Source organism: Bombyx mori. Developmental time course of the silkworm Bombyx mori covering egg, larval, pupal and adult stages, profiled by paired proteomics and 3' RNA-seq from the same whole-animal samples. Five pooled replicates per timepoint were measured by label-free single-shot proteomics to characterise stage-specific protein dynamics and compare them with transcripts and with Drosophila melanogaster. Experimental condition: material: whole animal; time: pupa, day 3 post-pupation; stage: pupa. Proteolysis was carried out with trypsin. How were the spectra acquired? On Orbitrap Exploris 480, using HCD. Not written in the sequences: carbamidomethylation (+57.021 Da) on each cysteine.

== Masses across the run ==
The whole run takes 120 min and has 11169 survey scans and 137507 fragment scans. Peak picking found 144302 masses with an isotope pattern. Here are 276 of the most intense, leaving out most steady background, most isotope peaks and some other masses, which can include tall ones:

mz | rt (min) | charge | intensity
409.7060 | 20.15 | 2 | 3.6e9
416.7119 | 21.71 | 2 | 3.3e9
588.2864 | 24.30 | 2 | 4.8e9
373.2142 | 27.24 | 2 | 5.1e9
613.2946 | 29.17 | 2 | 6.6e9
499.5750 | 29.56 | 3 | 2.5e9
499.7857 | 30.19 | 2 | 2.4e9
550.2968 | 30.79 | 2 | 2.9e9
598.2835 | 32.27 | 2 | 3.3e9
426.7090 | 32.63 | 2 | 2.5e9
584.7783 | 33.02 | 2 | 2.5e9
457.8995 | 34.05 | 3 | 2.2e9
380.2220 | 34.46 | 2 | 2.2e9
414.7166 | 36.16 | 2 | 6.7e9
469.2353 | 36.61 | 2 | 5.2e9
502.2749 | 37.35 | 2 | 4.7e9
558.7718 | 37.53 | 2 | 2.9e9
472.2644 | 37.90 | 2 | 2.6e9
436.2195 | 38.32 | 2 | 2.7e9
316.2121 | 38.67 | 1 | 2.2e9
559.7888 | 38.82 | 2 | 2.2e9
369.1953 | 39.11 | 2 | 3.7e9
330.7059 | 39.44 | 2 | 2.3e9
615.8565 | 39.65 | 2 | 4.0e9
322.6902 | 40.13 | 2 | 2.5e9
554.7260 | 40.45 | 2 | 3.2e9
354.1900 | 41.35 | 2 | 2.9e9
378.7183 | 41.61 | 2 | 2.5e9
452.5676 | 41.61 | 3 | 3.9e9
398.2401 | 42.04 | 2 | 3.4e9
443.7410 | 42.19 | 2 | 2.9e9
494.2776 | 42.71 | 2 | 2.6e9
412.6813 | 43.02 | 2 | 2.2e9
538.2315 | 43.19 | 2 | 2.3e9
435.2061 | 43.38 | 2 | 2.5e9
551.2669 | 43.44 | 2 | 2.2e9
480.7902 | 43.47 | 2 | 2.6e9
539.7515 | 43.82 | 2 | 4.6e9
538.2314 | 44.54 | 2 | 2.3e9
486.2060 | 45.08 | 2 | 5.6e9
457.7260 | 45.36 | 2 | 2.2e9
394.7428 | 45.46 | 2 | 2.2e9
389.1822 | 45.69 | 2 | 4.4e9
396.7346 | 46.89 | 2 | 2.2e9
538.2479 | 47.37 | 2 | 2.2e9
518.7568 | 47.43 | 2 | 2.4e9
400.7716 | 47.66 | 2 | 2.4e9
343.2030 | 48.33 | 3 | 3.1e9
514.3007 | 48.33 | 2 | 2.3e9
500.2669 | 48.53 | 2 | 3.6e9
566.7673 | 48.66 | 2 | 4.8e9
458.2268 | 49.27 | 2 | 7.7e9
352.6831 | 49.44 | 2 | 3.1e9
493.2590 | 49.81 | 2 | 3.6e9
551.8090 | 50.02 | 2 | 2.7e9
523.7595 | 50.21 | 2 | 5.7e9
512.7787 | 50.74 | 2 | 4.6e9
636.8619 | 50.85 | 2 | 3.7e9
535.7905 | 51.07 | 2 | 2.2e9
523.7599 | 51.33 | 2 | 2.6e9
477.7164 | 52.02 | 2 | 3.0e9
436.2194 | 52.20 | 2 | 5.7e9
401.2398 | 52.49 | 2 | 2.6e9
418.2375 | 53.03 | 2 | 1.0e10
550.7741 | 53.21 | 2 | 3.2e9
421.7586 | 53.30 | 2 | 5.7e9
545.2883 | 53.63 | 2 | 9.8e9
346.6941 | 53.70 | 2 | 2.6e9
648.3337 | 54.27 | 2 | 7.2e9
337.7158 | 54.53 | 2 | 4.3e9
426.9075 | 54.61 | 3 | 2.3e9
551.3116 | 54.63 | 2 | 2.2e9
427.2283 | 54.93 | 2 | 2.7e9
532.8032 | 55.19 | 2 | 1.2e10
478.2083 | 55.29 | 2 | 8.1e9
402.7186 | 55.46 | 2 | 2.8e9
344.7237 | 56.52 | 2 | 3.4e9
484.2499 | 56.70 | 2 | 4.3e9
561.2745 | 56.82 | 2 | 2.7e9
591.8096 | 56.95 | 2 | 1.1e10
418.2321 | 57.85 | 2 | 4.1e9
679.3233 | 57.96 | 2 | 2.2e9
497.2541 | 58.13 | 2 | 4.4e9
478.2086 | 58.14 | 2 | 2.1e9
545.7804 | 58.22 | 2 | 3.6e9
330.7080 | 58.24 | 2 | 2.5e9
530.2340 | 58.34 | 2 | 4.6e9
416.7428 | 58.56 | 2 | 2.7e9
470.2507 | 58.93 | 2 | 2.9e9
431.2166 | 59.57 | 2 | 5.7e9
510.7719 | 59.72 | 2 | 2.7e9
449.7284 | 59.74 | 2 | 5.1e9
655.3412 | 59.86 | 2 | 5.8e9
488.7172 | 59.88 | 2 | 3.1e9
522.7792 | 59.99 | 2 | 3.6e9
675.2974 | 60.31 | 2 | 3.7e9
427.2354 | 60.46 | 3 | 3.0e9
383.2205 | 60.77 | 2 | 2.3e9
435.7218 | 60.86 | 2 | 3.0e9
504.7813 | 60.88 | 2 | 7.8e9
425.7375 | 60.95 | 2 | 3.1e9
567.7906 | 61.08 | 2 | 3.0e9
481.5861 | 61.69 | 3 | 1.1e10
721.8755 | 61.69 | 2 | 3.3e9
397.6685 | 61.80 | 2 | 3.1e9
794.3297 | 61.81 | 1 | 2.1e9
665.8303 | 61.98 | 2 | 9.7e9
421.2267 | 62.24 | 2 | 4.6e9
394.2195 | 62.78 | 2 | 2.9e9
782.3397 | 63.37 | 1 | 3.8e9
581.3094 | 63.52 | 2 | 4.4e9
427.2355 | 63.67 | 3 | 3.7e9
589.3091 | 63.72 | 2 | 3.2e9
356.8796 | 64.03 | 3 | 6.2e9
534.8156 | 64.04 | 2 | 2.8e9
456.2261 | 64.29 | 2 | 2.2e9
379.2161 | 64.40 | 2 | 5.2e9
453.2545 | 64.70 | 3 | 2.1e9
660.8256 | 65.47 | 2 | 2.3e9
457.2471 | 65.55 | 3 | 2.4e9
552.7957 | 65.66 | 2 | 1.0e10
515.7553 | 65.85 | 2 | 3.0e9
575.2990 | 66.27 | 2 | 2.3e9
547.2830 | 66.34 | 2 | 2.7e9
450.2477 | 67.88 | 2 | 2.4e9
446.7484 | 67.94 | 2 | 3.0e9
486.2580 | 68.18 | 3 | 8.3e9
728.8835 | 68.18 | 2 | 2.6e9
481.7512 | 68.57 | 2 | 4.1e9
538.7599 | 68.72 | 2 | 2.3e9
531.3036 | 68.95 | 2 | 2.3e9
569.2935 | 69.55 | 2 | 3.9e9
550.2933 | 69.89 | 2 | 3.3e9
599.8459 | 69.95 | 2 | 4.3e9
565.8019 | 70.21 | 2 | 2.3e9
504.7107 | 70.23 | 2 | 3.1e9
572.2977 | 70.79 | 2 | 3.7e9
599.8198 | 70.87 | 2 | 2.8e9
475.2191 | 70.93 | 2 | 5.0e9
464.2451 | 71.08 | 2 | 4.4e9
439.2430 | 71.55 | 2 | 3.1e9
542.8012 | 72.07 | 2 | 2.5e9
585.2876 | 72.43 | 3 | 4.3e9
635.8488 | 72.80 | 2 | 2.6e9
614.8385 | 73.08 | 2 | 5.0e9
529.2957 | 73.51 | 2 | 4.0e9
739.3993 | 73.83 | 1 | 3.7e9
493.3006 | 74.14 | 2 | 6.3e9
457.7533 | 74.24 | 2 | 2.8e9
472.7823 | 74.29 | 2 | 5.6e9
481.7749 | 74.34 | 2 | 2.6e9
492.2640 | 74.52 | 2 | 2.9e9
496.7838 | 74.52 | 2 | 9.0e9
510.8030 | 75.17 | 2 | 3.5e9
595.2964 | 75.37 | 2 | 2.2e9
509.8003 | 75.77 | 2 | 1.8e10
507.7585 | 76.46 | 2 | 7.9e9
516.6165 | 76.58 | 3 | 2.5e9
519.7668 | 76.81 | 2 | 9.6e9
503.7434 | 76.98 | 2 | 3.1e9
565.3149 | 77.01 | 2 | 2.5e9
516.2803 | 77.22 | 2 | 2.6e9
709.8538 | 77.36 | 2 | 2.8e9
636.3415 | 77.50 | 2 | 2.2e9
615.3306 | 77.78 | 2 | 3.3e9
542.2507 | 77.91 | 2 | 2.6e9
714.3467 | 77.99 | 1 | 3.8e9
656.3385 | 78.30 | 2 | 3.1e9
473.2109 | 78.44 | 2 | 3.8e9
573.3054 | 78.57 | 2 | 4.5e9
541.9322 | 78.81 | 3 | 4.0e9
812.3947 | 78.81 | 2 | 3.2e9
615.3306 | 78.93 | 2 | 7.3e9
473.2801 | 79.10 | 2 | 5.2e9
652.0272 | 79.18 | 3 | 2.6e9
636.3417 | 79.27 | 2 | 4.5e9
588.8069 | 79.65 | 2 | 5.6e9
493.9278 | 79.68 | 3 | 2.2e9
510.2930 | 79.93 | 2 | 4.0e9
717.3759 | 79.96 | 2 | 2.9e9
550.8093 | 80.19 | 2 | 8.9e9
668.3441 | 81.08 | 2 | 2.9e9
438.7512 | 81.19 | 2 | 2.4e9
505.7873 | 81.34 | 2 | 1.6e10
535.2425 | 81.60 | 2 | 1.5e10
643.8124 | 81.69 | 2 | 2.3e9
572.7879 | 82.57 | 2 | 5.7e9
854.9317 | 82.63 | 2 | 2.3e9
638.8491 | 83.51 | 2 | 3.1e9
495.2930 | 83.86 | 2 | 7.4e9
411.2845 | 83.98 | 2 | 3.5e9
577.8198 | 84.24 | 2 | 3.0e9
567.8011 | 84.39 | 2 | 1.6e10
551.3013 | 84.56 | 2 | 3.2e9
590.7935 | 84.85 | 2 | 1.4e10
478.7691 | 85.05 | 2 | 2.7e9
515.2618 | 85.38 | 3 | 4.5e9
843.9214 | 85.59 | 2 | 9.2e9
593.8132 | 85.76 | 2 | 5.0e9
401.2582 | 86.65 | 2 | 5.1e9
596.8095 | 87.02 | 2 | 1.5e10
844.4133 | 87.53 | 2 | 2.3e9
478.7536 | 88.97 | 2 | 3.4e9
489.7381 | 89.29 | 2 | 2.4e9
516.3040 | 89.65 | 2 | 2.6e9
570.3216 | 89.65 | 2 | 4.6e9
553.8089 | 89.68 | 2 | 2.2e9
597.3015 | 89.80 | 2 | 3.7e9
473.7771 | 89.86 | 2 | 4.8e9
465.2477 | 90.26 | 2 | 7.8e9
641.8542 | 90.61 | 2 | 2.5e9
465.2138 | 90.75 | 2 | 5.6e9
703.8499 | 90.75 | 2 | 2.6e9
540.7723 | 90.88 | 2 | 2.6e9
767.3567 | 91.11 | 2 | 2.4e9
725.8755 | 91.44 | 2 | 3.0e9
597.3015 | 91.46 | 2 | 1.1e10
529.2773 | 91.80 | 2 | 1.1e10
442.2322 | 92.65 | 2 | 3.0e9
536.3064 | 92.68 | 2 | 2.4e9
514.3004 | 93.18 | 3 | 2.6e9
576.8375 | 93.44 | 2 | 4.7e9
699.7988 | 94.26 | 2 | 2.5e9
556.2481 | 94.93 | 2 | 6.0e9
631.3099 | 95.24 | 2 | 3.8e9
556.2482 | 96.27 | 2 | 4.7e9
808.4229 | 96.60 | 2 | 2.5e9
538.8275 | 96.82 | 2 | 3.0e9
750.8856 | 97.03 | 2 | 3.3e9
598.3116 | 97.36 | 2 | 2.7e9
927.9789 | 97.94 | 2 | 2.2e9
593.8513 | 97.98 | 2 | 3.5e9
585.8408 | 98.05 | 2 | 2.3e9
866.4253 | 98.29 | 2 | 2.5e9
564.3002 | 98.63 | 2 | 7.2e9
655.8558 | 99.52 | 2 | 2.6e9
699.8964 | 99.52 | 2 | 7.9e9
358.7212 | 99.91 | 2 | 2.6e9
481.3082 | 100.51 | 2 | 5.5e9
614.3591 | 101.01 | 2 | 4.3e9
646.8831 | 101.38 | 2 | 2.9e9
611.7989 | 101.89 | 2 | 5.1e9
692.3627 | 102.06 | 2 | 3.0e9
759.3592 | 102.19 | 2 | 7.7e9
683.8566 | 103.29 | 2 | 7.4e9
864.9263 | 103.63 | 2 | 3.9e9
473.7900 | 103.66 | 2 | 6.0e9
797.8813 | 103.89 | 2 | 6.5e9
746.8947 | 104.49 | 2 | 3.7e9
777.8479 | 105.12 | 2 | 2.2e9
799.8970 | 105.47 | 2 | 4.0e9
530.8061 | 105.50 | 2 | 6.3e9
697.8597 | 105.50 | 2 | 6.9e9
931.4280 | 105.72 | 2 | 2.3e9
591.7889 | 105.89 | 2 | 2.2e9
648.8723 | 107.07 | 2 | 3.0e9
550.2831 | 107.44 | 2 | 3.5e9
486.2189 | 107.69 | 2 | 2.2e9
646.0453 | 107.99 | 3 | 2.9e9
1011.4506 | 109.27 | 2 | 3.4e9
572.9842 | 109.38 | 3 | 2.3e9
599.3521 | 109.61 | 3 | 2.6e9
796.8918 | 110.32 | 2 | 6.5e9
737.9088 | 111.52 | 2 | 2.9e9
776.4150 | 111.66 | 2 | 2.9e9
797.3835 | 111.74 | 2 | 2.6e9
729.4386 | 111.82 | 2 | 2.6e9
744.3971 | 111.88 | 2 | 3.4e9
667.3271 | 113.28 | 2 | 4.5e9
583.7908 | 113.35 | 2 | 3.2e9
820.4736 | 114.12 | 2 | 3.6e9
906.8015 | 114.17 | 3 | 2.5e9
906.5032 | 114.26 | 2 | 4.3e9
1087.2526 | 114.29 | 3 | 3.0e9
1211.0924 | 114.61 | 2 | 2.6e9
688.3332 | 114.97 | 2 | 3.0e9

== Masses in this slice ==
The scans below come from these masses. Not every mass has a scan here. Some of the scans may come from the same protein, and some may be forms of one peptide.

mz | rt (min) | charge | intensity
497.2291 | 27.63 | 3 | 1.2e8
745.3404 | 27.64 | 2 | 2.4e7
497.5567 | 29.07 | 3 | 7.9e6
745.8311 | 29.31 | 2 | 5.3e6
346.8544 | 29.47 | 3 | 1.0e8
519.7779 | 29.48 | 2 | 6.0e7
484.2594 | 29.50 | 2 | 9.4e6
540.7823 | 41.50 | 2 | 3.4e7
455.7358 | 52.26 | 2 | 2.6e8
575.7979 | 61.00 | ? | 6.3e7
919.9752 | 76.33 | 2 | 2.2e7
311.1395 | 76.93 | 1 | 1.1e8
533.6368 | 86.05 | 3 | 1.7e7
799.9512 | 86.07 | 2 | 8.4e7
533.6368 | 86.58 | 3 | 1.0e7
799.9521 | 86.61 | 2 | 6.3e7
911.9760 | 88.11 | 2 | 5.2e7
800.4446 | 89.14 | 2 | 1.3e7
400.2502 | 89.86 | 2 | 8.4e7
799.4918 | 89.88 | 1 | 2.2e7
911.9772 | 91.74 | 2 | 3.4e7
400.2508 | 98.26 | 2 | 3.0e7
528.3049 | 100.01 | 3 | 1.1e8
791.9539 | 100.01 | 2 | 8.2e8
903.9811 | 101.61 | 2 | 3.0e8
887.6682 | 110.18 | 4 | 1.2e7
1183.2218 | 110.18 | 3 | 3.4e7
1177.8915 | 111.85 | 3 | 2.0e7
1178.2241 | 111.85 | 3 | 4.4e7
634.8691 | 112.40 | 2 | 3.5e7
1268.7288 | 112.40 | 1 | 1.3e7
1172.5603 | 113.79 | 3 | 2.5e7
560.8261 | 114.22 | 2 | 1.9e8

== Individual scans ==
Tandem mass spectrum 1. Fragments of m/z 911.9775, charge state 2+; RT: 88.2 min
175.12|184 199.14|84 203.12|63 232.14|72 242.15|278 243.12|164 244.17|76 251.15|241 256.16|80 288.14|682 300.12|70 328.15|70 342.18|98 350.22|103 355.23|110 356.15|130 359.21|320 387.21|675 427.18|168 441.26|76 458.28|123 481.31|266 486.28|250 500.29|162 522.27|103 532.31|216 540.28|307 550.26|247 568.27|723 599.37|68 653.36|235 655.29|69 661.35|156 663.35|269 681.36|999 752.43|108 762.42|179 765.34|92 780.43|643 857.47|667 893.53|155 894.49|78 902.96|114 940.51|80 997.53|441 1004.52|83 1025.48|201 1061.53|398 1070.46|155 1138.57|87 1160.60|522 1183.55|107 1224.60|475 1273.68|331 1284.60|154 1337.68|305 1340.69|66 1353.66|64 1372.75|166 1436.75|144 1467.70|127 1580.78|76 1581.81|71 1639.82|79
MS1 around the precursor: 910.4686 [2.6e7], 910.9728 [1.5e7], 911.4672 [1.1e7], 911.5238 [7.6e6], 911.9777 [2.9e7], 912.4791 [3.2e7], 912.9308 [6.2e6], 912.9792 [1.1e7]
Labelled peaks:
532.31,y5+
661.35,y6+
857.47,y8+
1061.53,y10+
1224.60,y11+
1337.68,y12+
1436.75,y13+
288.14,b3+
387.21,b4+
486.28,b5+
599.37,b6+
762.42,b7+
940.51,y9-CH4SO+
997.53,y10-CH4SO+
1160.60,y11-CH4SO+
1273.68,y12-CH4SO+
1372.75,y13-CH4SO+
359.21,a4+
458.28,a5+
Suggested sequence: VGMVVIYGM[+15.9949]PVESQGIK [0.99]

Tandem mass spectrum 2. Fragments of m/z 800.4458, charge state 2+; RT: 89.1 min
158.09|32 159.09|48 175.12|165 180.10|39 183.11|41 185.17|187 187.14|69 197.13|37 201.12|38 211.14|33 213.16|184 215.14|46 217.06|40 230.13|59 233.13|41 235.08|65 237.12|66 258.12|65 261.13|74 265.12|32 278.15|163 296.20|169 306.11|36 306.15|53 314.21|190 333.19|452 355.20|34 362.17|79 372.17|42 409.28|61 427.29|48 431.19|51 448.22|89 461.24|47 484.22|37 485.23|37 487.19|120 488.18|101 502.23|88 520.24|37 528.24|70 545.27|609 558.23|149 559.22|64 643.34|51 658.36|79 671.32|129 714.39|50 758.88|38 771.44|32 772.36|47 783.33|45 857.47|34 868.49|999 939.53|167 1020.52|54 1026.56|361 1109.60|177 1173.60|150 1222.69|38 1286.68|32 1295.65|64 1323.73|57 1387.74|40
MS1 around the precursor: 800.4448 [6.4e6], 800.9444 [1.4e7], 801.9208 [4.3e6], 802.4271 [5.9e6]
Labelled peaks:
175.12,y1+
333.19,y3+
448.22,y4+
545.27,y5+
658.36,y6+
771.44,y7+
868.49,y8+
939.53,y9+
1026.56,y10+
1173.60,y11+
1286.68,y12+
213.16,b2+
314.21,b3+
427.29,b4+
158.09,y1-NH3+
431.19,y4-NH3+
528.24,y5-NH3+
1109.60,y11-CH4SO+
1323.73,y13-CH4SO+
296.20,b3-H2O+
409.28,b4-H2O+
714.39,b7-H2O+
185.17,a2+
183.11,internal-VT-H2O
187.14,internal-TL-CO
197.13,internal-TL-H2O
201.12,internal-VT
211.14,internal-PI
215.14,internal-TL
217.06,internal-M[+15.9949]S-H2O
233.13,internal-LM[+15.9949]-CO
235.08,internal-M[+15.9949]S
261.13,internal-LM[+15.9949]
362.17,internal-TLM[+15.9949]
461.24,internal-VTLM[+15.9949]
Suggested sequence: IVTLM[+15.9949]SAPIIPN[+0.9840]SAR [0.98]

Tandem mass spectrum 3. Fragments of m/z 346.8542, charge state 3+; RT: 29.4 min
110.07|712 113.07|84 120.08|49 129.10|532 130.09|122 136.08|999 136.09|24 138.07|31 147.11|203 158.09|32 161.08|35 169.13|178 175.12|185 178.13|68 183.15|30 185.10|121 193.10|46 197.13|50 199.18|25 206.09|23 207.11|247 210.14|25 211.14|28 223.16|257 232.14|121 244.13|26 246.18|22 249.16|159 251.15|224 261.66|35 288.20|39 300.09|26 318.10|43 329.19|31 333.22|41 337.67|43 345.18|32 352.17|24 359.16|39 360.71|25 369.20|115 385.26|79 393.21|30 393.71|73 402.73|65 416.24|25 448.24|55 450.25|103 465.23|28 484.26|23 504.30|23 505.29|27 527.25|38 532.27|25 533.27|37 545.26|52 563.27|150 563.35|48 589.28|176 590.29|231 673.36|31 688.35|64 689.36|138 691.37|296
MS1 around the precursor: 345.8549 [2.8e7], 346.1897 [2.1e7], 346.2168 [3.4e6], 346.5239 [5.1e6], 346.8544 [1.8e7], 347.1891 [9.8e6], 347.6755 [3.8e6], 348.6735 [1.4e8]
Labelled peaks:
147.11,y1+
246.18,y2+
333.22,y3+
448.24,y4+
563.27,y5+
691.37,y6+
402.73,y7++
484.26,y8++
129.10,y1-H2O+
130.09,y1-NH3+
545.26,y5-H2O+
673.36,y6-H2O+
337.67,y6-NH3++
207.11,a2+
300.09,internal-DDS-H2O
318.10,internal-DDS
359.16,internal-KDD
136.08,imm(Y)
Suggested sequence: AYIKDDSVK [0.99]

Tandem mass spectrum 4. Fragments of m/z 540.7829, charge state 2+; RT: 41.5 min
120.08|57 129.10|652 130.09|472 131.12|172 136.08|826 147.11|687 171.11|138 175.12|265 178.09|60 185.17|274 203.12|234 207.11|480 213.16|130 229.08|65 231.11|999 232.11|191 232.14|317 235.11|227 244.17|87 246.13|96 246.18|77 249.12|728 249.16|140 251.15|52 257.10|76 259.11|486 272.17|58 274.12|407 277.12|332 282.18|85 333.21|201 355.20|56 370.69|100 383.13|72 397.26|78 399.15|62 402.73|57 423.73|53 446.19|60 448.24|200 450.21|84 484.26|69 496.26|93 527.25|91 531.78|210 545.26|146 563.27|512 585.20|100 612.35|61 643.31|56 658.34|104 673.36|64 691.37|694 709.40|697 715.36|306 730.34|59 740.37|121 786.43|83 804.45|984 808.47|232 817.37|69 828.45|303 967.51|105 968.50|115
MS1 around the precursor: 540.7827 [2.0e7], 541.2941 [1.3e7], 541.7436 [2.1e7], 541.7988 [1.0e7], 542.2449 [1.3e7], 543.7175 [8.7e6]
Relative to scan 3, this peptide measures about 42.01 Da heavier. Recurring here: that scan's y1+, y2+, y3+, y4+, y5+, y6+, y7++ and y8++.
Labelled peaks:
147.11,y1+
246.18,y2+
333.21,y3+
448.24,y4+
563.27,y5+
691.37,y6+
804.45,y7+
402.73,y7++
967.51,y8+
484.26,y8++
277.12,b2+
129.10,y1-H2O+
130.09,y1-NH3+
545.26,y5-H2O+
673.36,y6-H2O+
786.43,y7-H2O+
259.11,b2-H2O+
730.34,b6-H2O+
817.37,b7-H2O+
249.12,a2+
531.78,precursor-H2O++
446.19,internal-KDDS
136.08,imm(Y)
Suggested sequence: [+42.0106]-AYIKDDSVK [0.90]

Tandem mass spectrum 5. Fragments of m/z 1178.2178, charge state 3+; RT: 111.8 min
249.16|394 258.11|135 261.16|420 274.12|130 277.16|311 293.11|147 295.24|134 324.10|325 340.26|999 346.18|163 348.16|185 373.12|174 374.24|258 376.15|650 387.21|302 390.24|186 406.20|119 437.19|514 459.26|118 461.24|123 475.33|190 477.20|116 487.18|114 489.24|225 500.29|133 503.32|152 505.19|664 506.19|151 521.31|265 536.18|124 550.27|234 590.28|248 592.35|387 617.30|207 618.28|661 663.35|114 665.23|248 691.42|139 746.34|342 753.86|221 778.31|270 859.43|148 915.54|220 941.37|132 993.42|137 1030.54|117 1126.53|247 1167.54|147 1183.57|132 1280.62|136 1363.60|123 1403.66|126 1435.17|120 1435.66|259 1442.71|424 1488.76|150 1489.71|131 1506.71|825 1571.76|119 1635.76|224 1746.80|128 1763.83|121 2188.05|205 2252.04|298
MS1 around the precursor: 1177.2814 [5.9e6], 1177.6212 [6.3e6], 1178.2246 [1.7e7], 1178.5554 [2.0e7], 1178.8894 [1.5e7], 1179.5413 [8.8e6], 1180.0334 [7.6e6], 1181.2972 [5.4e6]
Labelled peaks:
261.16,y2+
374.24,y3+
521.31,y4+
592.35,y5+
691.42,y6+
1030.54,y9+
1506.71,y13+
753.86,y13++
1635.76,y14+
1763.83,y15+
2252.04,y19+
1126.53,y19++
1435.17,y24++
340.26,b3+
503.32,b4+
663.35,b5+
1167.54,b9+
1280.62,b10+
1442.71,y13-CH4SO+
1571.76,y14-CH4SO+
1746.80,y15-NH3+
2188.05,y19-CH4SO+
475.33,a4+
373.12,internal-CPD
376.15,internal-PDY
390.24,internal-LLY
406.20,internal-YEL
437.19,internal-LYC
489.24,internal-LPDY
536.18,internal-YCPD
550.27,internal-LLYC
617.30,internal-PDYLQ
618.28,internal-PDYEL
746.34,internal-PDYLQE
1435.66,y24++ isotope
Suggested sequence: LLLYCPDYELPDYLQEPTM[+15.9949]MDSHVAFLNK picked at isotope +1 [0.85]

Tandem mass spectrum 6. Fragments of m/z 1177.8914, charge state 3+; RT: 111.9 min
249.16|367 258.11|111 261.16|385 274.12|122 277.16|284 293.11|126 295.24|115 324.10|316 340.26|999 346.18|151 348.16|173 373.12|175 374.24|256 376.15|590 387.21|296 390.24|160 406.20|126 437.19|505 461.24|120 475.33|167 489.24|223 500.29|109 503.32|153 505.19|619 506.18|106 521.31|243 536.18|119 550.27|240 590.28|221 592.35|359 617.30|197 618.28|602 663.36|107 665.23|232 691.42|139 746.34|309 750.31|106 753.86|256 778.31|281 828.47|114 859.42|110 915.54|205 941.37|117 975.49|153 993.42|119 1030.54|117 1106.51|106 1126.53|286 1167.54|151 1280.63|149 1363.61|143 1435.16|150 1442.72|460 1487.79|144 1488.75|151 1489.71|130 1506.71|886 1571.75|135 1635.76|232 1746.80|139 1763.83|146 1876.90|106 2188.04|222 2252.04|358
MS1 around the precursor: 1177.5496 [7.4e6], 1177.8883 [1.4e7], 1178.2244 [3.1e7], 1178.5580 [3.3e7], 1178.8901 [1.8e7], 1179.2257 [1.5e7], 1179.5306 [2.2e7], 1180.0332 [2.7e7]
Labelled peaks:
261.16,y2+
374.24,y3+
521.31,y4+
592.35,y5+
691.42,y6+
828.47,y7+
1030.54,y9+
1506.71,y13+
753.86,y13++
1635.76,y14+
1763.83,y15+
1876.90,y16+
2252.04,y19+
1126.53,y19++
1435.16,y24++
340.26,b3+
503.32,b4+
663.36,b5+
1167.54,b9+
1280.63,b10+
1442.72,y13-CH4SO+
1571.75,y14-CH4SO+
1746.80,y15-NH3+
2188.04,y19-CH4SO+
475.33,a4+
373.12,internal-CPD
376.15,internal-PDY
390.24,internal-LLY
406.20,internal-YEL
437.19,internal-LYC
489.24,internal-LPDY
505.19,internal-PDYE
536.18,internal-YCPD
550.27,internal-LLYC
617.30,internal-PDYLQ
618.28,internal-PDYEL
746.34,internal-PDYLQE
Suggested sequence: LLLYCPDYELPDYLQEPTMM[+15.9949]DSHVAFLNK [0.60] or LLLYCPDYELPDYLQEPTM[+15.9949]MDSHVAFLNK [0.40]
The doubt is over which residue is modified.

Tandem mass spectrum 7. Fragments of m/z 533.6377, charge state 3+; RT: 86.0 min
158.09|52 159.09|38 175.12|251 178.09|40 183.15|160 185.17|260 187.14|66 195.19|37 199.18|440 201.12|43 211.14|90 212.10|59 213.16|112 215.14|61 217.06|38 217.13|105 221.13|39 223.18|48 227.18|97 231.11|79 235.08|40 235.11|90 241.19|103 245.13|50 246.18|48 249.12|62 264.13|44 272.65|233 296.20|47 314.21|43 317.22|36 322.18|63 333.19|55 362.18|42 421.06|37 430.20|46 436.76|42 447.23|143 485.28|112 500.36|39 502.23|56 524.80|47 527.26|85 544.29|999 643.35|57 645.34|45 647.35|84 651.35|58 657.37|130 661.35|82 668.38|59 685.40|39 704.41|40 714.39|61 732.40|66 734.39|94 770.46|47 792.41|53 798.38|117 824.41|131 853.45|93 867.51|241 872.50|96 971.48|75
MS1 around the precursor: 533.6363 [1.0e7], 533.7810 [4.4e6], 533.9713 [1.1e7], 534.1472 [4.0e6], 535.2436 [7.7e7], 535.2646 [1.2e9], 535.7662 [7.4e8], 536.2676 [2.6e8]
Against scan 2, the neutral mass is about 0.99 Da lighter. Shared peaks include that scan's b2+, b3+, y1+ and y3+. Shifted by that mass: that scan's y4+ to 447.23, y5+ to 544.29, y6+ to 657.37, y7+ to 770.46, y8+ to 867.51.
Labelled peaks:
175.12,y1+
333.19,y3+
447.23,y4+
544.29,y5+
272.65,y5++
657.37,y6+
770.46,y7+
867.51,y8+
643.35,y12++
213.16,b2+
314.21,b3+
732.40,b7+
158.09,y1-NH3+
430.20,y4-NH3+
527.26,y5-NH3+
264.13,y5-NH3++
296.20,b3-H2O+
714.39,b7-H2O+
185.17,a2+
183.15,internal-PI-CO
187.14,internal-TL-CO
199.18,internal-II-CO
201.12,internal-VT
211.14,internal-PI
212.10,internal-PN
215.14,internal-TL
217.06,internal-M[+15.9949]S-H2O
227.18,internal-II
235.08,internal-M[+15.9949]S
362.18,internal-TLM[+15.9949]
Suggested sequence: IVTLM[+15.9949]SAPIIPNSAR [0.99]

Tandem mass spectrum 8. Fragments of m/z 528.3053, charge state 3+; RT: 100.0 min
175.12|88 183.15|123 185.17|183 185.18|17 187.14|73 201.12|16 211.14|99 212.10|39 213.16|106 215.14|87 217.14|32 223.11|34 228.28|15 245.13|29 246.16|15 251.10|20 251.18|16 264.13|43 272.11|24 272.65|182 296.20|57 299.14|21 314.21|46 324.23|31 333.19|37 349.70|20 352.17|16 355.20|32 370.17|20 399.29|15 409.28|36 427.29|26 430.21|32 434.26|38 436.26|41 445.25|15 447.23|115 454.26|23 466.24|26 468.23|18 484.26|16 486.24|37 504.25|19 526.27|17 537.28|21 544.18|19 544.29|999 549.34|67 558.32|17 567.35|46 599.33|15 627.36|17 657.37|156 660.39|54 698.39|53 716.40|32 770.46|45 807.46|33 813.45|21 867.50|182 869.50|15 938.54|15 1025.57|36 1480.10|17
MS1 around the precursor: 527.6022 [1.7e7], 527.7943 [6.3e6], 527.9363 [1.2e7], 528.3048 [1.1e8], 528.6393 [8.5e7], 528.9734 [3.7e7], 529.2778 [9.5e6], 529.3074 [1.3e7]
Relative to scan 7, the neutral mass is about 16.00 Da lighter. The peaks in common include scan 7's y1+, y3+, y4+, y5+, y5++, y6+, y7+ and y8+. Shifted by that mass: that scan's b7+ to 716.40.
Labelled peaks:
175.12,y1+
246.16,y2+
333.19,y3+
447.23,y4+
544.29,y5+
272.65,y5++
657.37,y6+
770.46,y7+
867.50,y8+
434.26,y8++
938.54,y9+
1025.57,y10+
213.16,b2+
314.21,b3+
427.29,b4+
558.32,b5+
716.40,b7+
813.45,b8+
430.21,y4-NH3+
526.27,y5-H2O+
264.13,y5-NH3++
296.20,b3-H2O+
409.28,b4-H2O+
627.36,b6-H2O+
698.39,b7-H2O+
185.17,a2+
399.29,a4+
183.15,internal-PI-CO
187.14,internal-TL-CO
201.12,internal-VT
211.14,internal-PI
212.10,internal-PN
215.14,internal-TL
245.13,internal-LM
299.14,internal-PNS
324.23,internal-PII
370.17,internal-PNSA
445.25,internal-VTLM
Suggested sequence: IVTLMSAPIIPNSAR [0.99]

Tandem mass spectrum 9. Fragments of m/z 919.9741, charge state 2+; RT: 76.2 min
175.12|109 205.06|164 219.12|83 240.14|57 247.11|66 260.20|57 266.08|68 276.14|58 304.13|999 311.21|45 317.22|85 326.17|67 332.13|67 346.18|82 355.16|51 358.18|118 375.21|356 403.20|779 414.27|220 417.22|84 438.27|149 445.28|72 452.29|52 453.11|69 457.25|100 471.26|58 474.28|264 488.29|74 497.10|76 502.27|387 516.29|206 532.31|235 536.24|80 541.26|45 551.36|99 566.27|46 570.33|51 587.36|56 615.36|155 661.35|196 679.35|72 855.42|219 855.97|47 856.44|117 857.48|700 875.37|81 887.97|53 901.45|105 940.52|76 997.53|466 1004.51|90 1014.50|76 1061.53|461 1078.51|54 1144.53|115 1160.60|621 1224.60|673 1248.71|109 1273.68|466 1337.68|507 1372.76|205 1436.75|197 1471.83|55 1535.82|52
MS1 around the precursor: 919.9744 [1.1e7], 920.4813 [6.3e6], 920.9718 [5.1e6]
Against scan 1, the neutral mass is about 15.99 Da heavier. Recurring here: scan 1's y5+, y6+, y8+, y10+, y11+, y12+ and y13+. Shifted by that mass: scan 1's b3+ to 304.13, b4+ to 403.20, b5+ to 502.27, b6+ to 615.36.
Labelled peaks:
260.20,y2+
317.22,y3+
445.28,y4+
532.31,y5+
661.35,y6+
857.48,y8+
1004.51,y9+
1061.53,y10+
1224.60,y11+
1337.68,y12+
1436.75,y13+
1535.82,y14+
304.13,b3+
403.20,b4+
502.27,b5+
615.36,b6+
940.52,y9-CH4SO+
997.53,y10-CH4SO+
1273.68,y12-CH4SO+
1372.76,y13-CH4SO+
240.14,b3-CH4SO+
438.27,b5-CH4SO+
551.36,b6-CH4SO+
1160.60,b11-H2O+
276.14,a3+
375.21,a4+
474.28,a5+
587.36,a6+
205.06,internal-GM[+15.9949]
219.12,internal-M[+15.9949]V-CO
247.11,internal-M[+15.9949]V
326.17,internal-PVE
346.18,internal-M[+15.9949]VV
541.26,internal-PVESQ
Suggested sequence: VGM[+15.9949]VVIYGM[+15.9949]PVESQGIK [0.99]

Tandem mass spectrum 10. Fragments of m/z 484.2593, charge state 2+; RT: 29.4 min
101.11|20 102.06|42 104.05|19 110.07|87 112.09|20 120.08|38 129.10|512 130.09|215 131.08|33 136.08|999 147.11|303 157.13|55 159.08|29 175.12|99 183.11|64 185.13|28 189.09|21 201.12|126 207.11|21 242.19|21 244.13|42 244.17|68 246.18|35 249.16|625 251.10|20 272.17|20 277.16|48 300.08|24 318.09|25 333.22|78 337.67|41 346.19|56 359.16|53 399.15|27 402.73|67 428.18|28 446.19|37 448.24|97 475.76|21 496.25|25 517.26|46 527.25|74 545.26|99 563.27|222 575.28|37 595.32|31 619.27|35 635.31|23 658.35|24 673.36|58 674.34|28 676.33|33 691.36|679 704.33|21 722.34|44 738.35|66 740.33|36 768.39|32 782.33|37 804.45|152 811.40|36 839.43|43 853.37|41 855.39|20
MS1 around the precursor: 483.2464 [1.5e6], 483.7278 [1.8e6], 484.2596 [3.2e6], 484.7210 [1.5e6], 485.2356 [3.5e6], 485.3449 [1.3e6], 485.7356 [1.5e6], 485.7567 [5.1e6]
Against scan 3, this peptide measures about 71.04 Da lighter. The two peak together, so the shorter may have broken off the longer in the ion source. The peaks in common include scan 3's y1+, y2+, y3+, y4+, y5+, y6+ and y7++.
Labelled peaks:
147.11,y1+
246.18,y2+
333.22,y3+
448.24,y4+
563.27,y5+
691.36,y6+
346.19,y6++
804.45,y7+
402.73,y7++
277.16,b2+
635.31,b5+
722.34,b6+
129.10,y1-H2O+
130.09,y1-NH3+
545.26,y5-H2O+
673.36,y6-H2O+
674.34,y6-NH3+
337.67,y6-NH3++
704.33,b6-H2O+
249.16,a2+
242.19,internal-IK
244.13,internal-KD
300.08,internal-DDS-H2O
318.09,internal-DDS
359.16,internal-KDD
446.19,internal-KDDS
101.11,imm(K)
136.08,imm(Y)
Suggested sequence: YIKDDSVK [0.99]

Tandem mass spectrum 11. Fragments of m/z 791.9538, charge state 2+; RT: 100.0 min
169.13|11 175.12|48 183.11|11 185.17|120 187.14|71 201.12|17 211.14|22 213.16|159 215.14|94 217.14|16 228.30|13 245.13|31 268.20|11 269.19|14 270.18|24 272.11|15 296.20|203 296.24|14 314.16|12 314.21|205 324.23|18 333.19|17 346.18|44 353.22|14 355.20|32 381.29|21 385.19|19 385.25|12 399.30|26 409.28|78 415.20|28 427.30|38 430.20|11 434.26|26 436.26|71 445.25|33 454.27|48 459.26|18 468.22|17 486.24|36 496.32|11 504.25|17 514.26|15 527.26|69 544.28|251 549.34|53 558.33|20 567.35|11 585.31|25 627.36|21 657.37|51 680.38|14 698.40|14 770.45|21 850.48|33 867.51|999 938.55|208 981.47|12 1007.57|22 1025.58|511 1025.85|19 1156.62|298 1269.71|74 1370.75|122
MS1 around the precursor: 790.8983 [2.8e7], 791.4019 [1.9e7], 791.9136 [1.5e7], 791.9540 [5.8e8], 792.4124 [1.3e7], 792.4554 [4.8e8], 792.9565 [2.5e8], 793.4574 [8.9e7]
The same neutral mass as scan 8, at another charge and at about the same time. Shared peaks include scan 8's y3+, y5+, y6+, y7+, y8+, y8++, y9+ and y10+.
Labelled peaks:
175.12,y1+
333.19,y3+
544.28,y5+
657.37,y6+
770.45,y7+
867.51,y8+
434.26,y8++
938.55,y9+
1025.58,y10+
1156.62,y11+
1269.71,y12+
1370.75,y13+
213.16,b2+
314.21,b3+
427.30,b4+
558.33,b5+
430.20,y4-NH3+
527.26,y5-NH3+
850.48,y8-NH3+
1007.57,y10-H2O+
296.20,b3-H2O+
409.28,b4-H2O+
627.36,b6-H2O+
698.40,b7-H2O+
185.17,a2+
399.30,a4+
183.11,internal-VT-H2O
187.14,internal-TL-CO
201.12,internal-VT
211.14,internal-PI
215.14,internal-TL
217.14,internal-LM-CO
245.13,internal-LM
324.23,internal-PII
346.18,internal-TLM
445.25,internal-VTLM
Suggested sequence: IVTLMSAPIIPNSAR [0.99]

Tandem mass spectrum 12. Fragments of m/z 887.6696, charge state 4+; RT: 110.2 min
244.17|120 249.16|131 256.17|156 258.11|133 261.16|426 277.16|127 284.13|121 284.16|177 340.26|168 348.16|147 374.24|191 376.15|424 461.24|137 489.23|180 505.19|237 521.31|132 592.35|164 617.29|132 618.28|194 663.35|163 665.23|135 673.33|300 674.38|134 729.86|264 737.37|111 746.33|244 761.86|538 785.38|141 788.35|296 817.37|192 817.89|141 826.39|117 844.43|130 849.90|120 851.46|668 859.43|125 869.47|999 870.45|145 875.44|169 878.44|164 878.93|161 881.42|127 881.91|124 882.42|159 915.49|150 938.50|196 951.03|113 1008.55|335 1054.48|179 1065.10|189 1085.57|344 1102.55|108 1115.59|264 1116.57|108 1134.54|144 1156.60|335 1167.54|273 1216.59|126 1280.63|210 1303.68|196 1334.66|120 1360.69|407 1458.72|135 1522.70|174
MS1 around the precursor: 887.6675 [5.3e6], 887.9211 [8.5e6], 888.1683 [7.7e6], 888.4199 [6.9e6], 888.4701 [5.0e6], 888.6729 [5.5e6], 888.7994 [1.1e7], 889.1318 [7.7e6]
Labelled peaks:
261.16,y2+
374.24,y3+
521.31,y4+
592.35,y5+
1522.70,y13+
761.86,y13++
826.39,y14++
1134.54,y19++
340.26,b3+
663.35,b5+
875.44,b7+
1167.54,b9+
1280.63,b10+
674.38,y6-NH3+
1458.72,y13-CH4SO+
729.86,y13-CH4SO++
817.37,y14-H2O++
881.91,y15-NH3++
376.15,internal-PDY
617.29,internal-PDYLQ
618.28,internal-PDYEL
Suggested sequence: LLLYCPDYELPDYLQEPTM[+15.9949]M[+15.9949]DSHVAFLNK [0.90]

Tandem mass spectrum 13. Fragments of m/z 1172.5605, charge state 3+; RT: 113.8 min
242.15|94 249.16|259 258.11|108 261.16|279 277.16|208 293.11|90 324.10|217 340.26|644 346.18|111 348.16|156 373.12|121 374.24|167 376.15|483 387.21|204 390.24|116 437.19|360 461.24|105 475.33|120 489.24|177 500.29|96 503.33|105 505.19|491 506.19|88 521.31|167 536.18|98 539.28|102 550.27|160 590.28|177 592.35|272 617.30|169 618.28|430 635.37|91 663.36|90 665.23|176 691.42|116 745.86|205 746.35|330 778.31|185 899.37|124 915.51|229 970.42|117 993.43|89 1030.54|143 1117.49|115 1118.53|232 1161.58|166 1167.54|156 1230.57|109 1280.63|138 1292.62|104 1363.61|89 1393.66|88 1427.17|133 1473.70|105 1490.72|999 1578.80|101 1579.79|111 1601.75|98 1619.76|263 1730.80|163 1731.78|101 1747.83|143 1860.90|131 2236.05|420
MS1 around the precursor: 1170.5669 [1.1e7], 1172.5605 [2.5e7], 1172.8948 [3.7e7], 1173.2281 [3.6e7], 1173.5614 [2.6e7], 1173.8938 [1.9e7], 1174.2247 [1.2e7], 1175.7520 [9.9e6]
Relative to scan 12, this peptide measures about 31.99 Da lighter. The peaks in common include scan 12's b3+, b5+, b9+, b10+, y2+, y3+, y4+ and y5+. Moved by the same mass, divided by the ion's charge: scan 12's y13+ to 1490.72, y13++ to 745.86, y19++ to 1118.53.
Labelled peaks:
261.16,y2+
374.24,y3+
521.31,y4+
592.35,y5+
691.42,y6+
915.51,y8+
1030.54,y9+
1161.58,y10+
1292.62,y11+
1393.66,y12+
1490.72,y13+
745.86,y13++
1619.76,y14+
1747.83,y15+
1860.90,y16+
2236.05,y19+
1118.53,y19++
1427.17,y24++
340.26,b3+
503.33,b4+
663.36,b5+
1167.54,b9+
1280.63,b10+
1473.70,y13-NH3+
1601.75,y14-H2O+
1730.80,y15-NH3+
475.33,a4+
635.37,a5+
242.15,internal-LQ
249.16,internal-LY-CO
258.11,internal-QE
277.16,internal-LY
293.11,internal-YE
324.10,internal-YC
373.12,internal-CPD
376.15,internal-PDY
390.24,internal-LLY
437.19,internal-LYC
489.24,internal-LPDY
505.19,internal-PDYE
536.18,internal-YCPD
550.27,internal-LLYC
617.30,internal-PDYLQ
618.28,internal-PDYEL
Suggested sequence: LLLYCPDYELPDYLQEPTMMDSHVAFLNK [0.99]

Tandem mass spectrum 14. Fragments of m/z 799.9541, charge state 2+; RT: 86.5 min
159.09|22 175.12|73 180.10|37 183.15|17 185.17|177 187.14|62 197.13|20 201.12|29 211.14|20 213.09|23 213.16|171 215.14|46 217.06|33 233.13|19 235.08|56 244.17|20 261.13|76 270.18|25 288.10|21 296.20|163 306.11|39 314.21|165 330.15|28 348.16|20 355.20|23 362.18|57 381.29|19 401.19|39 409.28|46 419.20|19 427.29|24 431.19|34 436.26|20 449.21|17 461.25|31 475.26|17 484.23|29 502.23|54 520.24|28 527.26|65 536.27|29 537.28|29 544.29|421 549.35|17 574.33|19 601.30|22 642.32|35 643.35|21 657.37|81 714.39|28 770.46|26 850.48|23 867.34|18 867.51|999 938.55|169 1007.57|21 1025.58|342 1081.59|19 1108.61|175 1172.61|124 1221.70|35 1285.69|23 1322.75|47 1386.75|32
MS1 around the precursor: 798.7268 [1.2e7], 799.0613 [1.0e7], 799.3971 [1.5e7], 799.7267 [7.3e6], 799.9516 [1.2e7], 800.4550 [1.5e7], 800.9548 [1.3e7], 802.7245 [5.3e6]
Same neutral mass as scan 7, in a different charge state and at about the same time. Recurring here: scan 7's b2+, b3+, y1+, y5+, y6+, y7+, y8+ and y12++.
Labelled peaks:
175.12,y1+
544.29,y5+
657.37,y6+
770.46,y7+
867.51,y8+
938.55,y9+
1025.58,y10+
1172.61,y11+
1285.69,y12+
643.35,y12++
1386.75,y13+
213.16,b2+
314.21,b3+
427.29,b4+
574.33,b5+
527.26,y5-NH3+
850.48,y8-NH3+
1007.57,y10-H2O+
1108.61,y11-CH4SO+
1221.70,y12-CH4SO+
1322.75,y13-CH4SO+
296.20,b3-H2O+
409.28,b4-H2O+
714.39,b7-H2O+
185.17,a2+
183.15,internal-PI-CO
187.14,internal-TL-CO
197.13,internal-TL-H2O
201.12,internal-VT
211.14,internal-PI
215.14,internal-TL
217.06,internal-M[+15.9949]S-H2O
235.08,internal-M[+15.9949]S
261.13,internal-LM[+15.9949]
288.10,internal-M[+15.9949]SA-H2O
306.11,internal-M[+15.9949]SA
330.15,internal-LM[+15.9949]S-H2O
348.16,internal-LM[+15.9949]S
362.18,internal-TLM[+15.9949]
419.20,internal-LM[+15.9949]SA
449.21,internal-TLM[+15.9949]S
461.25,internal-VTLM[+15.9949]
Suggested sequence: IVTLM[+15.9949]SAPIIPNSAR [0.99]

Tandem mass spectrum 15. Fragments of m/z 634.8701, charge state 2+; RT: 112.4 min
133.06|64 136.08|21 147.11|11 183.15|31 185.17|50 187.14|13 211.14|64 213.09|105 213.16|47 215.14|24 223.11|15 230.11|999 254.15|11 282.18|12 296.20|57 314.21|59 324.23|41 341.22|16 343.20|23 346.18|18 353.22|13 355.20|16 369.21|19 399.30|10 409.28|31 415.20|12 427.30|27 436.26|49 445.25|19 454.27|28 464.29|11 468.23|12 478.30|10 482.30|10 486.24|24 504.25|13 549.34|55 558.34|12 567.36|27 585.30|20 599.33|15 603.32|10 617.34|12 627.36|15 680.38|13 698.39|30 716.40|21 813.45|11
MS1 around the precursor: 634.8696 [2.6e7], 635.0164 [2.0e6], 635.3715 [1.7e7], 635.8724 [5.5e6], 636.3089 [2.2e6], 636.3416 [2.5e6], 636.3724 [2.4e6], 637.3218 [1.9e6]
Compared with scan 11, the neutral mass is about 314.17 Da lighter. Shared peaks include scan 11's b2+, b3+, b4+ and b5+. Moved by the same mass: that scan's y5+ to 230.11 (y2+ here), y6+ to 343.20 (y3+ here).
Labelled peaks:
133.06,y1+
230.11,y2+
343.20,y3+
213.16,b2+
314.21,b3+
427.30,b4+
558.34,b5+
716.40,b7+
813.45,b8+
213.09,y2-NH3+
296.20,b3-H2O+
409.28,b4-H2O+
627.36,b6-H2O+
698.39,b7-H2O+
185.17,a2+
183.15,internal-PI-CO
187.14,internal-TL-CO
211.14,internal-PI
215.14,internal-TL
282.18,internal-API
324.23,internal-PII
346.18,internal-TLM
369.21,internal-SAPI
445.25,internal-VTLM
Suggested sequence: IVTLMSAPIIPN [0.99]

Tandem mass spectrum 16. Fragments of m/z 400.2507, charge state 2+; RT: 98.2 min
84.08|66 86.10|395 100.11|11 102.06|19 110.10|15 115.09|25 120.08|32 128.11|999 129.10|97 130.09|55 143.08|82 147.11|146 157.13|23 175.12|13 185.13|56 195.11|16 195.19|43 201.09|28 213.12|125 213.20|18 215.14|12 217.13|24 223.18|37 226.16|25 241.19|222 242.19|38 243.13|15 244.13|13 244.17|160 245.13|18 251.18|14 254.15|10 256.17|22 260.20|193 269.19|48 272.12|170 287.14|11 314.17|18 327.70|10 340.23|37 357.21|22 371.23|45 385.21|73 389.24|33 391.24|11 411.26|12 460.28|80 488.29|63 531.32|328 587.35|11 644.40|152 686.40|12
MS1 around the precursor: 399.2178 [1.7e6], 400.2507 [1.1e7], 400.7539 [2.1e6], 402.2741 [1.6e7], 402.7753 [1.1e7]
Labelled peaks:
147.11,y1+
260.20,y2+
389.24,y3+
460.28,y4+
531.32,y5+
644.40,y6+
269.19,b2+
340.23,b3+
411.26,b4+
129.10,y1-H2O+
130.09,y1-NH3+
371.23,y3-H2O+
251.18,b2-H2O+
128.11,a1+
241.19,a2+
115.09,internal-AA-CO
143.08,internal-AA
157.13,internal-LA-CO
185.13,internal-LA
201.09,internal-AE
215.14,internal-EL-CO
243.13,internal-EL
256.17,internal-LAA
272.12,internal-AAE
314.17,internal-AEL
385.21,internal-LAAE
84.08,imm(K-NH3)
86.10,imm(L/I)
102.06,imm(E)
Suggested sequence: [+42.0106]-LLAAELK [0.90]

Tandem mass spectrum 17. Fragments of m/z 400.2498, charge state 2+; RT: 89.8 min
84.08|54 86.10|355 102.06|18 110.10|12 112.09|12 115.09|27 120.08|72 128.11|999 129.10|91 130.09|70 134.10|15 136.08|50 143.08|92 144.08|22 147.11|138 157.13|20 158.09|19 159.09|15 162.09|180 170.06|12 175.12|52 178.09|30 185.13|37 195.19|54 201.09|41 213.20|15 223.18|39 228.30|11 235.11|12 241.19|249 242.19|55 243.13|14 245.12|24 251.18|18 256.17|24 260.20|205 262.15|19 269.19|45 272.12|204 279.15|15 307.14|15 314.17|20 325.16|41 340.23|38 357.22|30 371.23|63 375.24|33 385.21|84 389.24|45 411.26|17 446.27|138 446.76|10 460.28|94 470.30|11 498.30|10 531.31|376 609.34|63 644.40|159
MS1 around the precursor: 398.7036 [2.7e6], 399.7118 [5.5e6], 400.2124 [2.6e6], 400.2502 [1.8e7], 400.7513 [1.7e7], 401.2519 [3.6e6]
Same precursor as scan 16, but 8 min earlier. The peaks in common include that scan's b3+, b4+, y1+, y2+, y3+, y4+, y5+ and y6+.
Labelled peaks:
147.11,y1+
260.20,y2+
389.24,y3+
460.28,y4+
531.31,y5+
644.40,y6+
269.19,b2+
340.23,b3+
411.26,b4+
129.10,y1-H2O+
130.09,y1-NH3+
371.23,y3-H2O+
251.18,b2-H2O+
128.11,a1+
241.19,a2+
115.09,internal-AA-CO
143.08,internal-AA
157.13,internal-LA-CO
185.13,internal-LA
201.09,internal-AE
243.13,internal-EL
256.17,internal-LAA
272.12,internal-AAE
314.17,internal-AEL
385.21,internal-LAAE
84.08,imm(K-NH3)
86.10,imm(L/I)
102.06,imm(E)
Suggested sequence: [+42.0106]-LLAAELK [0.90]

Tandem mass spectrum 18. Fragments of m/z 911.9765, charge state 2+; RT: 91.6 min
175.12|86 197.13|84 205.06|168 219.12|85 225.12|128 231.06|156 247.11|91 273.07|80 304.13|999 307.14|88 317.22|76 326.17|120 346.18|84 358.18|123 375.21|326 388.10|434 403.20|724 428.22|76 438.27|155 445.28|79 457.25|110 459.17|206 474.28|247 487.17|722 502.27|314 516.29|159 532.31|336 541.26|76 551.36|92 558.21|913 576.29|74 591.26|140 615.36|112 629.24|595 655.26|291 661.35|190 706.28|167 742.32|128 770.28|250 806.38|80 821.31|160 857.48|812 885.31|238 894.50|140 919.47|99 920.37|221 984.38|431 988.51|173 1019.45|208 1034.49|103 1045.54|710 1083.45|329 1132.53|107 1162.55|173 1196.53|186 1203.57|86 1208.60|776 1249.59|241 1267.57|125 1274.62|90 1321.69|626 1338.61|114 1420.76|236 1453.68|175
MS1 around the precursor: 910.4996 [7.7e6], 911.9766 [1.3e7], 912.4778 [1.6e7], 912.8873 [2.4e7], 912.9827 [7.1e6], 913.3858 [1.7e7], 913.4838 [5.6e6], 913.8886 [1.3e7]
The same precursor as scan 1, but 3 min later. A modification may sit on another residue here, which would move the fragments between the two sites. Shared peaks include scan 1's y5+, y6+ and y8+.
Labelled peaks:
317.22,y3+
445.28,y4+
532.31,y5+
661.35,y6+
857.48,y8+
988.51,y9+
1045.54,y10+
1208.60,y11+
1321.69,y12+
1420.76,y13+
304.13,b3+
403.20,b4+
502.27,b5+
615.36,b6+
438.27,b5-CH4SO+
551.36,b6-CH4SO+
375.21,a4+
474.28,a5+
326.17,internal-PVE
346.18,internal-M[+15.9949]VV
541.26,internal-PVESQ
Suggested sequence: VGM[+15.9949]VVIYGMPVESQGIK [0.99]

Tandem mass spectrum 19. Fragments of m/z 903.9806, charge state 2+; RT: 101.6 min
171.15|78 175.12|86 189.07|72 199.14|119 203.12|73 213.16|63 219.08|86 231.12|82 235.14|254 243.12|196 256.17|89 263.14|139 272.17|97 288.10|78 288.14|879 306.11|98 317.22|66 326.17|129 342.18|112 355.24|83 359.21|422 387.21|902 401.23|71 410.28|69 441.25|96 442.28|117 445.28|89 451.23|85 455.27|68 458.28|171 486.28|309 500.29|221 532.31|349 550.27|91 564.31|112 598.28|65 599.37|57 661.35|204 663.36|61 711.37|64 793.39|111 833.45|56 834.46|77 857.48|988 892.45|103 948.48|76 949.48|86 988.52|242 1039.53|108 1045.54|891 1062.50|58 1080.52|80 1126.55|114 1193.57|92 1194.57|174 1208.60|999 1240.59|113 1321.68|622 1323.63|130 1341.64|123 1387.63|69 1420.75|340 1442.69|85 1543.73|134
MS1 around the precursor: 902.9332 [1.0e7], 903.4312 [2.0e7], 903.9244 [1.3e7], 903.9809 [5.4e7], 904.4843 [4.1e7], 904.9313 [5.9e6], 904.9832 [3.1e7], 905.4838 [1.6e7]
Compared with scan 18, the neutral mass is about 15.99 Da lighter. Shared peaks include that scan's y5+, y6+, y8+, y9+, y10+, y11+, y12+ and y13+. Shifted by that mass: scan 18's b3+ to 288.14, b4+ to 387.21, b5+ to 486.28.
Labelled peaks:
317.22,y3+
445.28,y4+
532.31,y5+
661.35,y6+
857.48,y8+
988.52,y9+
1045.54,y10+
1208.60,y11+
1321.68,y12+
1420.75,y13+
288.14,b3+
387.21,b4+
486.28,b5+
359.21,a4+
458.28,a5+
171.15,internal-VV-CO
189.07,internal-GM
199.14,internal-VV
203.12,internal-MV-CO
213.16,internal-VI
231.12,internal-MV
326.17,internal-PVE
598.28,internal-PVESQG
Suggested sequence: VGMVVIYGMPVESQGIK [0.99]
Likely co-fragmented peptide: AM[+15.9949]SIM[+15.9949]NSFVNDIFER (2+), giving y1+ 175.12, b2+ 219.08, b3+ 306.11, y3+ 451.23, y6+ 793.39, y8+ 1039.53, y9+ 1126.55, y10+ 1240.59, y11+ 1387.63

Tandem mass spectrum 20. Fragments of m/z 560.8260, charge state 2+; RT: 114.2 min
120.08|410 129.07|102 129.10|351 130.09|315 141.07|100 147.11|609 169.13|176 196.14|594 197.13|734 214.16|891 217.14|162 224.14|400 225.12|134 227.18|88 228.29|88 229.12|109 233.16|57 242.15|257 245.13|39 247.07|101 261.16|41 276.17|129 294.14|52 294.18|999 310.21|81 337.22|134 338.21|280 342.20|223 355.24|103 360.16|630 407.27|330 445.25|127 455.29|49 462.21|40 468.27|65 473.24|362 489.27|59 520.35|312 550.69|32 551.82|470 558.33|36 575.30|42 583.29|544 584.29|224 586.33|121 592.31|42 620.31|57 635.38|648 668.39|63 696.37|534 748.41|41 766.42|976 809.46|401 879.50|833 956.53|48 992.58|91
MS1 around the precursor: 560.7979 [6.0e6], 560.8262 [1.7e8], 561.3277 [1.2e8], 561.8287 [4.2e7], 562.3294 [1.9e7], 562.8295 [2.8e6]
Labelled peaks:
147.11,y1+
294.18,y2+
407.27,y3+
520.35,y4+
635.38,y5+
766.42,y6+
879.50,y7+
992.58,y8+
242.15,b2+
355.24,b3+
129.10,y1-H2O+
130.09,y1-NH3+
276.17,y2-H2O+
748.41,y6-H2O+
224.14,b2-H2O+
225.12,b2-NH3+
337.22,b3-H2O+
338.21,b3-NH3+
468.27,b4-H2O+
583.29,b5-H2O+
696.37,b6-H2O+
809.46,b7-H2O+
956.53,b8-H2O+
214.16,a2+
551.82,precursor-H2O++
217.14,internal-LM-CO
227.18,internal-LL
229.12,internal-DL
233.16,internal-LF-CO
245.13,internal-LM
247.07,internal-MD
261.16,internal-LF
342.20,internal-DLL
360.16,internal-LMD
473.24,internal-LLMD
489.27,internal-DLLF
120.08,imm(F)
Suggested sequence: QLLMDLLFK [0.99]

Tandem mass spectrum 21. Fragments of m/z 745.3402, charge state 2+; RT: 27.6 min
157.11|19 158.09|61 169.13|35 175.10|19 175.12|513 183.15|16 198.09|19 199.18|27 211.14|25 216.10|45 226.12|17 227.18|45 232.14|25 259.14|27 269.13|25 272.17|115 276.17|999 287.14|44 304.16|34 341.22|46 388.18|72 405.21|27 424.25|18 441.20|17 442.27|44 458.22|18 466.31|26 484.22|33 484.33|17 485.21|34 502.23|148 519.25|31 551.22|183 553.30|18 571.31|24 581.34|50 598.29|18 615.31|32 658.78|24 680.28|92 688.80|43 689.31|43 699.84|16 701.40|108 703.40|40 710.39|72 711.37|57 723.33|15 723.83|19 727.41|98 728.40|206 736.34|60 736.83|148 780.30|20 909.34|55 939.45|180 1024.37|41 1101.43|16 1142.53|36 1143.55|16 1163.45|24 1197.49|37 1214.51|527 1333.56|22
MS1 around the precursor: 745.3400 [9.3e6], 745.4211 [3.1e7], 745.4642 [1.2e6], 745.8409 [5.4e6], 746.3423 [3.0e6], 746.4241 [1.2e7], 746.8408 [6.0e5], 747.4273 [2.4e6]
Labelled peaks:
175.12,y1+
276.17,y2+
551.22,y4+
780.30,y6+
909.34,y7+
1024.37,y8+
688.80,y11++
211.14,b2+
466.31,b4+
581.34,b5+
710.39,b6+
939.45,b8+
1214.51,b10+
157.11,y1-H2O+
158.09,y1-NH3+
259.14,y2-NH3+
1163.45,y9-NH3+
680.28,y11-NH3++
1197.49,b10-NH3+
183.15,a2+
736.34,precursor-H2O++
736.83,precursor-NH3++
Suggested sequence: IPVRDENDCDTR [0.99]

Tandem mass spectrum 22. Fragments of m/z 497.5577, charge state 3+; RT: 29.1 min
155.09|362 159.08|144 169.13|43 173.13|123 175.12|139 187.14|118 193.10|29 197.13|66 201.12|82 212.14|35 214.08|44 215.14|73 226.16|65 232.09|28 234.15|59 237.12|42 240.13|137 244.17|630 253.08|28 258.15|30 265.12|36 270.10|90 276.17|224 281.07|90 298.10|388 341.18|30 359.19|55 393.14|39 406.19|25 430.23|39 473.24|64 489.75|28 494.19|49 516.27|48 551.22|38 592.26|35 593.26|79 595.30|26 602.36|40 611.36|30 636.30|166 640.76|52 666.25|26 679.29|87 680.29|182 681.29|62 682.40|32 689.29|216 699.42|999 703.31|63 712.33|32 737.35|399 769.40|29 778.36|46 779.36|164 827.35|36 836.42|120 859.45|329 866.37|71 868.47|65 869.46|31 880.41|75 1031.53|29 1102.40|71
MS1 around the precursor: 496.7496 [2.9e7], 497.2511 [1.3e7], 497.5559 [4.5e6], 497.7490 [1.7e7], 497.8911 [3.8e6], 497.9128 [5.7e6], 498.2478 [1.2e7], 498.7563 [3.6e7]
Relative to scan 21, the neutral mass is about 0.99 Da heavier. Recurring here: that scan's y1+, y2+ and y4+. Moved by the same mass, divided by the ion's charge: scan 21's y11++ to 689.29.
Labelled peaks:
175.12,y1+
276.17,y2+
551.22,y4+
666.25,y5+
640.76,y10++
689.29,y11++
Suggested sequence: IPVRDEN[+0.9840]DCDTR [0.65]

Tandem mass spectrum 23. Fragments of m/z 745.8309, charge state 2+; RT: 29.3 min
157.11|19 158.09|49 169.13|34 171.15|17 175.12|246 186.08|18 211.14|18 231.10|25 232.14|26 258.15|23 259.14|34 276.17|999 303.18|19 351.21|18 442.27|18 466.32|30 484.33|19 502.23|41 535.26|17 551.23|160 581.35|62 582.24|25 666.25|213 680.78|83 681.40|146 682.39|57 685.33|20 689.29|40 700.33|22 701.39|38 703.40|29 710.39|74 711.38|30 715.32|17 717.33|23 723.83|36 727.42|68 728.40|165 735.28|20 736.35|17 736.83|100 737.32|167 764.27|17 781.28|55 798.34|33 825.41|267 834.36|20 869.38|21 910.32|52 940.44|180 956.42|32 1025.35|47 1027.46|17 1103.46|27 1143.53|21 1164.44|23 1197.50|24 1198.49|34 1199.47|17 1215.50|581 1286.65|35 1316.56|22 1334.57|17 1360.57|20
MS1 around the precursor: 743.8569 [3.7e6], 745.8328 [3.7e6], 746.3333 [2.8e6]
Relative to scan 21, the neutral mass is about 0.98 Da heavier. The peaks in common include that scan's b2+, b4+, b5+, b6+, y1+, y2+ and y4+. Moved by the same mass: that scan's b8+ to 940.44, b10+ to 1215.50, y6+ to 781.28, y7+ to 910.32, y8+ to 1025.35.
Labelled peaks:
175.12,y1+
276.17,y2+
551.23,y4+
666.25,y5+
781.28,y6+
910.32,y7+
1025.35,y8+
689.29,y11++
211.14,b2+
466.32,b4+
581.35,b5+
710.39,b6+
825.41,b7+
940.44,b8+
1215.50,b10+
157.11,y1-H2O+
158.09,y1-NH3+
259.14,y2-NH3+
680.78,y11-NH3++
682.39,a6+
736.83,precursor-H2O++
737.32,precursor-NH3++
Suggested sequence: IPVRDEN[+0.9840]DCDTR [0.99]

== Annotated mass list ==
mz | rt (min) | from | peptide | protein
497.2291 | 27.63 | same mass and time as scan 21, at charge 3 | IPVRDENDCDTR | PPBP2
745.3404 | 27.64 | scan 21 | IPVRDENDCDTR | PPBP2
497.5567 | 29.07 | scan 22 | IPVRDEN[+0.9840]DCDTR (uncertain) | PPBP2, if the peptide is right
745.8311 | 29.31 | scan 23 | IPVRDEN[+0.9840]DCDTR | PPBP2
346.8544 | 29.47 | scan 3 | AYIKDDSVK | PPBP2
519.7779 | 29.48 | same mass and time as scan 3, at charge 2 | AYIKDDSVK | PPBP2
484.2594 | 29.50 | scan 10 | YIKDDSVK | PPBP2
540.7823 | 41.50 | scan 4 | [+42.0106]-AYIKDDSVK | PPBP2
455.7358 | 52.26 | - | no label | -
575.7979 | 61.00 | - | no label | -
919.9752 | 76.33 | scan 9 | VGM[+15.9949]VVIYGM[+15.9949]PVESQGIK | PPBP2
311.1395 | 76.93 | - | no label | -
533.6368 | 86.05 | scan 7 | IVTLM[+15.9949]SAPIIPNSAR | PPBP2
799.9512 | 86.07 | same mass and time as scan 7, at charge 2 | IVTLM[+15.9949]SAPIIPNSAR | PPBP2
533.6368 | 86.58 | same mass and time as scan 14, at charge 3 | IVTLM[+15.9949]SAPIIPNSAR | PPBP2
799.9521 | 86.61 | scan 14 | IVTLM[+15.9949]SAPIIPNSAR | PPBP2
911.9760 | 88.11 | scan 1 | VGMVVIYGM[+15.9949]PVESQGIK | PPBP2
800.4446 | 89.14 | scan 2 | IVTLM[+15.9949]SAPIIPN[+0.9840]SAR | PPBP2
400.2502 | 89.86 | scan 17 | [+42.0106]-LLAAELK | PPBP2
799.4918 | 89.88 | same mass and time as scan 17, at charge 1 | [+42.0106]-LLAAELK | PPBP2
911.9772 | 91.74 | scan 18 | VGM[+15.9949]VVIYGMPVESQGIK | PPBP2
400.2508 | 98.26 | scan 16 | [+42.0106]-LLAAELK | PPBP2
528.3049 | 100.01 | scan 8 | IVTLMSAPIIPNSAR | PPBP2
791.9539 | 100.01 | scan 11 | IVTLMSAPIIPNSAR | PPBP2
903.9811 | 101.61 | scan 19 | VGMVVIYGMPVESQGIK | PPBP2
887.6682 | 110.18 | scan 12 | LLLYCPDYELPDYLQEPTM[+15.9949]M[+15.9949]DSHVAFLNK | PPBP2
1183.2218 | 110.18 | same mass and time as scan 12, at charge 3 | LLLYCPDYELPDYLQEPTM[+15.9949]M[+15.9949]DSHVAFLNK | PPBP2
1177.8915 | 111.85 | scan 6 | LLLYCPDYELPDYLQEPTMM[+15.9949]DSHVAFLNK (site uncertain) | PPBP2
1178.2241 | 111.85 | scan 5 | LLLYCPDYELPDYLQEPTM[+15.9949]MDSHVAFLNK picked at isotope +1 | PPBP2
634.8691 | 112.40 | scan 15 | IVTLMSAPIIPN | PPBP2
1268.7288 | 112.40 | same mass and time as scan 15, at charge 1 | IVTLMSAPIIPN | PPBP2
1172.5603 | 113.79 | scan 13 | LLLYCPDYELPDYLQEPTMMDSHVAFLNK | PPBP2
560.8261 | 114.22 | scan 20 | QLLMDLLFK | PPBP2

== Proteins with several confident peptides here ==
- Scans 1, 2, 3, 4, 5, 6, 7, 8, 9, 10, 11, 12, 13, 14, 15, 16, 17, 18, 19, 20, 21 and 23: 9 peptides of Paralytic peptide binding protein 2 (PPBP2, B5BSX5). These scans cover residues 89-124, 134-157 and 160-197 of its 421 residues. Scan 22 may belong here too.